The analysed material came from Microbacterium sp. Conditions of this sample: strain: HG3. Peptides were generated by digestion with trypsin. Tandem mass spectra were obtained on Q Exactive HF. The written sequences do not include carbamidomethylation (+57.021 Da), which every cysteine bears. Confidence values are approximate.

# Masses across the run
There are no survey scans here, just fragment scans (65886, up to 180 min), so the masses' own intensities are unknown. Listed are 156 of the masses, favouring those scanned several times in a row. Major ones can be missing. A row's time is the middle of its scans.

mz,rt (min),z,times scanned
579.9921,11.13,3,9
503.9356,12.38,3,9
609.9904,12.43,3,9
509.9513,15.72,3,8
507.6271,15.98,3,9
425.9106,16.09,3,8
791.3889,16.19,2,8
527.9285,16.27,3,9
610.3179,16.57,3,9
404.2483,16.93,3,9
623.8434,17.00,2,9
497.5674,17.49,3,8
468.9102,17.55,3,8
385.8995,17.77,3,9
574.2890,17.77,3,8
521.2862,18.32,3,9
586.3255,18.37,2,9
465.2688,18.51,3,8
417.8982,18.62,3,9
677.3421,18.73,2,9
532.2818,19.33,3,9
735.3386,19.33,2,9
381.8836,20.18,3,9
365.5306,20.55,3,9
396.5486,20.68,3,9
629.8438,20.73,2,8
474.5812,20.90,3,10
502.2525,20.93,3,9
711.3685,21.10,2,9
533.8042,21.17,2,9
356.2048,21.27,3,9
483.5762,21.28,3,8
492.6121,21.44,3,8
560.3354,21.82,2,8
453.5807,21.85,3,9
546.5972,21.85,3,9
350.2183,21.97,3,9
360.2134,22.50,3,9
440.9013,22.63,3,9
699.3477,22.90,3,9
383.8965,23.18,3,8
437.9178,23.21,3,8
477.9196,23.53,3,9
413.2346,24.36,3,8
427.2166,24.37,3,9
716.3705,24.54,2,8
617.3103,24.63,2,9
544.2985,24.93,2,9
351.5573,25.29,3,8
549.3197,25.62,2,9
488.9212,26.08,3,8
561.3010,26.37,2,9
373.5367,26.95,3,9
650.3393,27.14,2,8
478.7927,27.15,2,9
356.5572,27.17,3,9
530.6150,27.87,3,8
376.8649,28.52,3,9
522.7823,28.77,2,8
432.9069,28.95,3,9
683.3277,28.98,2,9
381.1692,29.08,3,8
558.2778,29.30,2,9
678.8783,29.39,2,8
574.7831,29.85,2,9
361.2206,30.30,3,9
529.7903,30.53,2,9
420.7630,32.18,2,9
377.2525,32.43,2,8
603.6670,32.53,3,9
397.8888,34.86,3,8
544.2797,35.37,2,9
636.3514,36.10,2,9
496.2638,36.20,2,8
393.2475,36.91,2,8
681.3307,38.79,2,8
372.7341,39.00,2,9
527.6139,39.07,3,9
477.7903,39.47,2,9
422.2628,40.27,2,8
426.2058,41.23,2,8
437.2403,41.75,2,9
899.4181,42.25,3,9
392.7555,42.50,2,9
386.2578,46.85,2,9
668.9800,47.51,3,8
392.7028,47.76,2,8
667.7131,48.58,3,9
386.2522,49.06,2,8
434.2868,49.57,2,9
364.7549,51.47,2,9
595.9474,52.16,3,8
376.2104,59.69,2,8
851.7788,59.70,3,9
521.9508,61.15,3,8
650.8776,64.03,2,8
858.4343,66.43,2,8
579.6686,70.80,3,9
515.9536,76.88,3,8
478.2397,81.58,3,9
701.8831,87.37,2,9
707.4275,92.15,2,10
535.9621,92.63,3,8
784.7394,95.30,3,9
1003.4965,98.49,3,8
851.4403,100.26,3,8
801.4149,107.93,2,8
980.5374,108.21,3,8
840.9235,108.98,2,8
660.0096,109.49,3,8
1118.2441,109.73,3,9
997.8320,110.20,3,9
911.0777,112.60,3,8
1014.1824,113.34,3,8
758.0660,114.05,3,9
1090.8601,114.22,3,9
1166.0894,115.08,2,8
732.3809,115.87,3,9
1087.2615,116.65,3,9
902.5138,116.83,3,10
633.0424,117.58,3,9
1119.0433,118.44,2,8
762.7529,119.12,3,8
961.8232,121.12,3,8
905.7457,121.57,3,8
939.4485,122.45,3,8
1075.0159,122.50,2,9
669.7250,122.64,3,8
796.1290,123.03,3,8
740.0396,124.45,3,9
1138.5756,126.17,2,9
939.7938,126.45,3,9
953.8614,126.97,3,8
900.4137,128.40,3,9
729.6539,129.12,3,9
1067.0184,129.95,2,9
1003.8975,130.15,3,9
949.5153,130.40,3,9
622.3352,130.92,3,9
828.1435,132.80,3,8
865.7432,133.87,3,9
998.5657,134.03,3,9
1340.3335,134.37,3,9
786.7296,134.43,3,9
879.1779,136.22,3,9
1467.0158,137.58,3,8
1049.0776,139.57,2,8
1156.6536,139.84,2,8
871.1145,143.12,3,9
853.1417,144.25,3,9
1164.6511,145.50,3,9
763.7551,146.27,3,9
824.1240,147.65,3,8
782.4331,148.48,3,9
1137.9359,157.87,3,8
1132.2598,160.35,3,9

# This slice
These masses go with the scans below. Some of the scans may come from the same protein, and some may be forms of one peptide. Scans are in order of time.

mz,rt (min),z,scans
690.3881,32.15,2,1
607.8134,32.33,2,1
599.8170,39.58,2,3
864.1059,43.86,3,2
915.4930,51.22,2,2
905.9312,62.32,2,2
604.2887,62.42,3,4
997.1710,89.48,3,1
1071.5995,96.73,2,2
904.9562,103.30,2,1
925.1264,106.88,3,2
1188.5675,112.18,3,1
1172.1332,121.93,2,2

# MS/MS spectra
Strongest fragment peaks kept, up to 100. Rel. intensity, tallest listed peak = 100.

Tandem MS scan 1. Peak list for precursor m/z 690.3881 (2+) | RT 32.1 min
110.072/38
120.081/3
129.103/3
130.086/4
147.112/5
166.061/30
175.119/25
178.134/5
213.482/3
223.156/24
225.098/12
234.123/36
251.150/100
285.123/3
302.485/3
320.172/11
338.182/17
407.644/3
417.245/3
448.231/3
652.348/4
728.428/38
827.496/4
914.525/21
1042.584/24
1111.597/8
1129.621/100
Interpreted peaks: Imm-H (110.072) | y1 (175.119) | a2 (223.156) | internal HS (225.098) | b2 (251.150) | b3-H2O (320.172) | b3 (338.182) | y3 (417.245) | b4-H2O (448.231) | b6 (652.348) | y6 (728.428) | y7 (827.496) | y8 (914.525) | y9 (1042.584) | y10-H2O (1111.597) | y10 (1129.621)
Proposed peptides:
* LHSQSVPTLLER	firm

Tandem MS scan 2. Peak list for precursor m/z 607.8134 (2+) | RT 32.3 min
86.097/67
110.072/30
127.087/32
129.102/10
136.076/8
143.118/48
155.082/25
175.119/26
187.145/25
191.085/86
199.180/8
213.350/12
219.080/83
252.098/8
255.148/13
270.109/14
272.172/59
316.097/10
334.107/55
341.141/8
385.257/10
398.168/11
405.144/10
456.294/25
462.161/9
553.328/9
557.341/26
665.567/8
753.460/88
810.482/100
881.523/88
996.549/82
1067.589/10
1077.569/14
Interpreted peaks: Imm-L/I (86.097) | b2-CH4SO (155.082) | y1 (175.119) | a2 (191.085) | b2 (219.080) | y2-NH3 (255.148) | b3-CH4SO (270.109) | y2 (272.172) | b3-H2O (316.097) | b3 (334.107) | y3 (385.257) | b5-CH4SO (398.168) | b4 (405.144) | y4 (456.294) | b5 (462.161) | y5 (557.341) | y7 (753.460) | y8 (810.482) | y9 (881.523) | y10 (996.549) | y11 (1067.589)
Proposed peptides:
* M[+15.9949]ADAGPVTALPR	firm

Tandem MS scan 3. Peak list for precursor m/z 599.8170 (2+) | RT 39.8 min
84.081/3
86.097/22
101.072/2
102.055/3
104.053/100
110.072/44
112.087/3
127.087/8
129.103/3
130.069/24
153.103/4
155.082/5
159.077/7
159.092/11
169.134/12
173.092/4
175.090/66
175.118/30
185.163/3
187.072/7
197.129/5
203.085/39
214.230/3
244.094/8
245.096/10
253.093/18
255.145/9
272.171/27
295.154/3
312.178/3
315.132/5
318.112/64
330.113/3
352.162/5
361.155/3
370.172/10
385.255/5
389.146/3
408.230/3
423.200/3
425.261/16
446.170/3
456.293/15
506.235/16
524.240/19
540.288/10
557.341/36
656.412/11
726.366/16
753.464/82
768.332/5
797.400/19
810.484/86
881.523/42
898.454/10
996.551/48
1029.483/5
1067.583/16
Relative to scan 2, this peptide measures about 15.99 Da lighter. The peaks in common include scan 2's y3, y4, y5, y7, y8, y9, y10 and y11. Moved by the same mass: that scan's b2 to 203.085, b3 to 318.112, b4 to 389.146, b5 to 446.170.
Interpreted peaks: Imm-L/I (86.097) | Imm-M (104.053) | Imm-R-NH3 (112.087) | internal GP-CO (127.087) | internal GP (155.082) | internal AD-CO (159.077) | internal PV-CO (169.134) | internal TA (173.092) | a2 (175.090) | y1 (175.118) | internal AD (187.072) | internal PV (197.129) | b2 (203.085) | internal DAG (244.094) | y2-NH3 (255.145) | y2 (272.171) | internal ADAG (315.132) | b3 (318.112) | a4 (361.155) | y3 (385.255) | b4 (389.146) | b5 (446.170) | y4 (456.293) | y5 (557.341) | y6 (656.412) | y7 (753.464) | y8 (810.484) | y9 (881.523) | y10 (996.551) | y11 (1067.583)
Proposed peptides:
* MADAGPVTALPR	firm

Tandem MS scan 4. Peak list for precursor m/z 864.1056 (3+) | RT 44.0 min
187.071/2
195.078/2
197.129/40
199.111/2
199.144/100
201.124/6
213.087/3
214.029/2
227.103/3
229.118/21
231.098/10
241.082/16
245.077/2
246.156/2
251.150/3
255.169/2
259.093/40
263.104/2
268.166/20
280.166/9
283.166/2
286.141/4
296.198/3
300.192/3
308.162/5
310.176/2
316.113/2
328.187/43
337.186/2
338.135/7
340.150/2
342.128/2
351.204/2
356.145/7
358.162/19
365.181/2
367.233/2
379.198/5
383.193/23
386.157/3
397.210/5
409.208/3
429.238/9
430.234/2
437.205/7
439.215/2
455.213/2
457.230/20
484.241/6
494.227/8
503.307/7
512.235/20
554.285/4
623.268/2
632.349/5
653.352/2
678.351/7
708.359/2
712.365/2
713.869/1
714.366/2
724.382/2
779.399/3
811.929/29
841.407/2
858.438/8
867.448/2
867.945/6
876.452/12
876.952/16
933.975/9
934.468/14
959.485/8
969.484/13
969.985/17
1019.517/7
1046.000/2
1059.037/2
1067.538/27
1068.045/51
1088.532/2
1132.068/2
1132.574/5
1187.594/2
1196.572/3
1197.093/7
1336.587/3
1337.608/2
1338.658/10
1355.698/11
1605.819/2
Interpreted peaks: internal AD (187.071) | internal PV (197.129) | b2 (199.144) | internal VE-CO (201.124) | internal ET-H2O (213.087) | internal EP (227.103) | internal VE (229.118) | internal ET (231.098) | internal EE-H2O (241.082) | internal DE (245.077) | y2 (246.156) | internal EE (259.093) | internal PVA (268.166) | internal VAD (286.141) | a3 (300.192) | y5-NH3(2+) (308.162) | b3-H2O (310.176) | internal ADE (316.113) | b3 (328.187) | internal EEP-H2O (338.135) | internal VEE-H2O (340.150) | internal DEP (342.128) | internal EEP (356.145) | internal VEE (358.162) | internal PVAD (383.193) | internal EPVA (397.210) | a4 (429.238) | b4-H2O (439.215) | internal VEEP (455.213) | b4 (457.230) | y4 (503.307) | internal PVADE (512.235) | b5 (554.285) | y5 (632.349) | b6 (653.352) | y12(2+) (678.351) | y13(2+) (713.869) | y13(2+) iso1 (714.366) | b7 (724.382) | y15(2+) (811.929) | y7-NH3 (841.407) | y7 (858.438) | y16-H2O(2+) (867.448) | y16-NH3(2+) (867.945) | y16(2+) (876.452) | y16(2+) iso1 (876.952) | y17(2+) (933.975) | y8 (959.485) | y18(2+) (969.484) | y18(2+) iso1 (969.985) | y20-NH3(2+) (1059.037) | y20(2+) (1067.538) | y20(2+) iso1 (1068.045) | y9 (1088.532) | y21(2+) (1132.068) | y21(2+) iso1 (1132.574) | y10 (1187.594) | y22(2+) (1196.572) | y12-NH3 (1338.658) | y12 (1355.698) | y15-NH3 (1605.819)
Proposed peptides:
* VVEEPVADEPVAPAVETPEETRAR	firm

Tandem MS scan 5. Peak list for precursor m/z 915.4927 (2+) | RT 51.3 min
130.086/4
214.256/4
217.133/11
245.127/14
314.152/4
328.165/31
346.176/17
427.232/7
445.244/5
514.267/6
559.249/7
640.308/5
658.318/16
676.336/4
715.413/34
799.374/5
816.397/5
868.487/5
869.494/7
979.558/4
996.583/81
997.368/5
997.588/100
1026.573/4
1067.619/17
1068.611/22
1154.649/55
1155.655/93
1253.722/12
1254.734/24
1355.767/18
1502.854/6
Interpreted peaks: y1-NH3 (130.086) | internal PFT-H2O (328.165) | internal PFT (346.176) | internal PFTV (445.244) | b6-H2O (559.249) | b7-H2O (658.318) | b7 (676.336) | y6 (715.413) | b9-H2O (816.397) | y9-NH3 (979.558) | y9 (996.583) | y9 iso1 (997.588) | y10 (1067.619) | y11 (1154.649) | y12 (1253.722)
Proposed peptides:
* SGSPFTVSAPALPSRVEK	good

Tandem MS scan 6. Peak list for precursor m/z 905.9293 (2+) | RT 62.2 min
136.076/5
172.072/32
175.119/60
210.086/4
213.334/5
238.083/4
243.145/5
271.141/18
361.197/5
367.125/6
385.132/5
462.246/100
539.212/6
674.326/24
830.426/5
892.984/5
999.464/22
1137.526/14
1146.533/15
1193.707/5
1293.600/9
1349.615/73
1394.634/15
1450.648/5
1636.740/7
Interpreted peaks: b2 (172.072) | y1 (175.119) | a3 (243.145) | b3 (271.141) | y2 (361.197) | y3 (462.246) | y5 (674.326) | y6 (830.426) | y8-NH3 (999.464) | b10 (1137.526) | y9-NH3 (1146.533) | y10-NH3 (1293.600) | b12 (1349.615) | y11-NH3 (1394.634) | b13 (1450.648) | b14 (1636.740)
Proposed peptides:
* GNVETFFGERPDTWR	firm

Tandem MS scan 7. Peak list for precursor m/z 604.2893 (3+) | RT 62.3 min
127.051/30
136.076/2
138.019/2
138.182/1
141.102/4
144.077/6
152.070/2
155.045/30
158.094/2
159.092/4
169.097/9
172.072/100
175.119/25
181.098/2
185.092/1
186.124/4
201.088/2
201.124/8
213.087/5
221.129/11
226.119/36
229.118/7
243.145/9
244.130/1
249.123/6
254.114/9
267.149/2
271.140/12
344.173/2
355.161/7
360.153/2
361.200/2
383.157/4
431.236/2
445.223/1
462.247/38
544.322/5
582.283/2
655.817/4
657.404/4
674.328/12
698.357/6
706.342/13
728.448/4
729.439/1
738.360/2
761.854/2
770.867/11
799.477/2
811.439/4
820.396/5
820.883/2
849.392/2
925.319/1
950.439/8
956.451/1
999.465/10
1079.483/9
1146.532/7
The same neutral mass as scan 6, in a different charge state and at about the same time. The peaks in common include scan 6's b2, b3, y1, y2, y3 and y5.
Interpreted peaks: a2 (144.077) | b2-NH3 (155.045) | y1-NH3 (158.094) | Imm-W (159.092) | b2 (172.072) | y1 (175.119) | internal PD-CO (185.092) | internal VE-CO (201.124) | internal PD (213.087) | internal TF-CO (221.129) | internal VE (229.118) | a3 (243.145) | internal TF (249.123) | b3-NH3 (254.114) | b3 (271.140) | y2-NH3 (344.173) | y2 (361.200) | b4-NH3 (383.157) | y3-NH3 (445.223) | y3 (462.247) | y9(2+) (582.283) | y10(2+) (655.817) | y5 (674.328) | y11(2+) (706.342) | y12-H2O(2+) (761.854) | y12(2+) (770.867) | y13(2+) (820.396) | y8-NH3 (999.465) | y9-NH3 (1146.532)
Proposed peptides:
* GNVETFFGERPDTWR	firm

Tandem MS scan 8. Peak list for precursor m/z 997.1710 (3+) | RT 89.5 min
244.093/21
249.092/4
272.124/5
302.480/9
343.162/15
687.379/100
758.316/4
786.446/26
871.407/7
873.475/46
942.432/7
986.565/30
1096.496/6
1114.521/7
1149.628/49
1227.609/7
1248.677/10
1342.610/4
Interpreted peaks: internal DQ (244.093) | b2 (249.092) | internal DGV (272.124) | internal VDQ (343.162) | y6 (687.379) | b7 (758.316) | y7 (786.446) | b8 (871.407) | y8 (873.475) | b9 (942.432) | y9 (986.565) | b11-H2O (1096.496) | b11 (1114.521) | y10 (1149.628) | b12 (1227.609) | y11 (1248.677) | b13 (1342.610)
Proposed peptides:
* TM[+15.9949]AATHELATALDGVDQVYLSVPSQSLR	good

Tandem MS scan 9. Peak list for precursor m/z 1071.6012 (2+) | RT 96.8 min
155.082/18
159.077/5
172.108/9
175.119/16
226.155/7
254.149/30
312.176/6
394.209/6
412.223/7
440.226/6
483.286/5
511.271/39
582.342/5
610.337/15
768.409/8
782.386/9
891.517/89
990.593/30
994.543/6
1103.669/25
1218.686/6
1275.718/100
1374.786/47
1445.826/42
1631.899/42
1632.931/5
Interpreted peaks: internal PG (155.082) | b2 (159.077) | y1 (175.119) | internal GVP (254.149) | y2 (312.176) | b5-H2O (394.209) | b5 (412.223) | internal PGVWA (511.271) | internal PGVWAV (610.337) | b8 (768.409) | y8 (891.517) | y9 (990.593) | y10 (1103.669) | y11 (1218.686) | y12 (1275.718) | y13 (1374.786) | y14 (1445.826) | y15 (1631.899)
Proposed peptides:
* TGVPGVWAVGDIVPGLQLAHR	good

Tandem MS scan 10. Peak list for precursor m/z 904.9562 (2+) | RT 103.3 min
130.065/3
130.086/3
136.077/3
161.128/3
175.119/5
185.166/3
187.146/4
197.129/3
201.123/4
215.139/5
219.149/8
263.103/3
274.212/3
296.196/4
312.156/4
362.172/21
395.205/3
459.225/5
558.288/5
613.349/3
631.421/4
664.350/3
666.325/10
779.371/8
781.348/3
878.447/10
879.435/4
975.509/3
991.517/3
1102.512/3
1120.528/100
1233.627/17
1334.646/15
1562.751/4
Interpreted peaks: Imm-Y (136.077) | y1 (175.119) | internal LT-CO (187.146) | internal LT-H2O (197.129) | internal LT (215.139) | a2 (219.149) | internal FD (263.103) | b3 (362.172) | y3 (395.205) | b5-H2O (558.288) | y6 (666.325) | y7 (781.348) | y10-H2O (1102.512) | y10 (1120.528) | y11 (1233.627) | y12 (1334.646) | y14 (1562.751)
Proposed peptides:
* VFDLTLPLEDAAEGYR	firm

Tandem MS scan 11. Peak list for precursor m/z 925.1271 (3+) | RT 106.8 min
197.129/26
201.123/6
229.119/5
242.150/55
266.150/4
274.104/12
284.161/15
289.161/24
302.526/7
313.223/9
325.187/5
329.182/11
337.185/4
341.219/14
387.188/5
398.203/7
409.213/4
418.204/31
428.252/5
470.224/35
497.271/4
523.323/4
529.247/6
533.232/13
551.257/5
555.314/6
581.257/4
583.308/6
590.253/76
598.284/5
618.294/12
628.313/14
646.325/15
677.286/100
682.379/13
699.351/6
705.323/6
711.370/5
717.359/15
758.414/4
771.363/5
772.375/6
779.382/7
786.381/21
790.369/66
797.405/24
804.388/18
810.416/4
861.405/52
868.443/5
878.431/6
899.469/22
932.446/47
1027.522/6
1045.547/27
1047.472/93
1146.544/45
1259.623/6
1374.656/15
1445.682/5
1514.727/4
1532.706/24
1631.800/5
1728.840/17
Interpreted peaks: internal PV (197.129) | internal SL (201.123) | internal DL (229.119) | b3 (242.150) | internal PVS-H2O (266.150) | internal SAD (274.104) | internal PVS (284.161) | y2 (289.161) | a4 (313.223) | internal QPV (325.187) | internal SLQ (329.182) | b4 (341.219) | internal SADL (387.188) | y3 (418.204) | b5 (428.252) | internal PVSAD (470.224) | b6-H2O (497.271) | y4 (533.232) | internal PVSADL (583.308) | y5 (590.253) | b7-H2O (628.313) | b7 (646.325) | y6 (677.286) | b8-H2O (699.351) | b8 (717.359) | b9-H2O (786.381) | y7 (790.369) | b9 (804.388) | y8 (861.405) | b10-H2O (899.469) | y9 (932.446) | b11-H2O (1027.522) | b11 (1045.547) | y10 (1047.472) | y11 (1146.544) | y12 (1259.623) | y13 (1374.656) | y14 (1445.682) | y15 (1532.706) | y16 (1631.800) | y17 (1728.840)
Proposed peptides:
* AAVVSSMASLQPVSADLVDAALSGDENR	firm

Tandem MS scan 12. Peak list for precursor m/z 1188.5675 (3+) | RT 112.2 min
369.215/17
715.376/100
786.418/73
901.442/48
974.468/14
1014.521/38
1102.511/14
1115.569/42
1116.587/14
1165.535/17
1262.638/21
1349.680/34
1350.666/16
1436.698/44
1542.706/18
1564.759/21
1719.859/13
Interpreted peaks: internal PTVA (369.215) | y7 (715.376) | y8 (786.418) | y9 (901.442) | y10 (1014.521) | y11 (1115.569) | b14 (1165.535) | y12 (1262.638) | y13 (1349.680) | y14 (1436.698) | y16 (1564.759)
Proposed peptides:
* GTESGLSGGGGYAAFVM[+15.9949]PTVAAGASSFTLDAPAGSLDR as its M+2 isotope	good

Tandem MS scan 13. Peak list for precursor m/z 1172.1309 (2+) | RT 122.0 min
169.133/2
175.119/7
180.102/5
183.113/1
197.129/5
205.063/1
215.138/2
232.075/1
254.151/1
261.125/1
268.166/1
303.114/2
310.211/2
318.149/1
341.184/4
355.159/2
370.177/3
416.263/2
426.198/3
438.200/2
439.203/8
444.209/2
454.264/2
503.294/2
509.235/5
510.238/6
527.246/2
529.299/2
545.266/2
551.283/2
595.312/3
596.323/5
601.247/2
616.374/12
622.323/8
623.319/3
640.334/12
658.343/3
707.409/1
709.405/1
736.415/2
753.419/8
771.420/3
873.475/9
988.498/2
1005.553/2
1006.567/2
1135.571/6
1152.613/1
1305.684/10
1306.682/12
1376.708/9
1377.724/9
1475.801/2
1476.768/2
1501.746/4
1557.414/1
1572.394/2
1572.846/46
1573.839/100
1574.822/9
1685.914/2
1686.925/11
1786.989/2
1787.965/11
Interpreted peaks: y1 (175.119) | internal PVA (268.166) | internal LPV (310.211) | y4 (416.263) | b5-H2O (426.198) | b5 (444.209) | y5 (503.294) | y6 (616.374) | b7-H2O (640.334) | b7 (658.343) | b8-H2O (753.419) | b8 (771.420) | y9 (873.475) | y10 (988.498) | y11 (1135.571) | y13 (1305.684) | y13 iso1 (1306.682) | y14 (1376.708) | y14 iso1 (1377.724) | y15 (1475.801) | y16 (1572.846) | y17 (1685.914) | y18 (1786.989)
Proposed peptides:
* LADGSLTLPVAGIFDAADISAAVR	firm

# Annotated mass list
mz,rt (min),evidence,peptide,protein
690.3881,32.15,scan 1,LHSQSVPTLLER,-
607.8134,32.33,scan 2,M[+15.9949]ADAGPVTALPR,-
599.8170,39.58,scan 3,MADAGPVTALPR,-
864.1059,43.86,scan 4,VVEEPVADEPVAPAVETPEETRAR,-
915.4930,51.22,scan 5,SGSPFTVSAPALPSRVEK,-
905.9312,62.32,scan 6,GNVETFFGERPDTWR,-
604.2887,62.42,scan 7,GNVETFFGERPDTWR,-
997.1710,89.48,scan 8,TM[+15.9949]AATHELATALDGVDQVYLSVPSQSLR,gpsA
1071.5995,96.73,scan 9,TGVPGVWAVGDIVPGLQLAHR,-
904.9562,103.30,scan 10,VFDLTLPLEDAAEGYR,-
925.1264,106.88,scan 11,AAVVSSMASLQPVSADLVDAALSGDENR,-
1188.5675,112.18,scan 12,GTESGLSGGGGYAAFVM[+15.9949]PTVAAGASSFTLDAPAGSLDR as its M+2 isotope,-
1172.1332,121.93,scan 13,LADGSLTLPVAGIFDAADISAAVR,-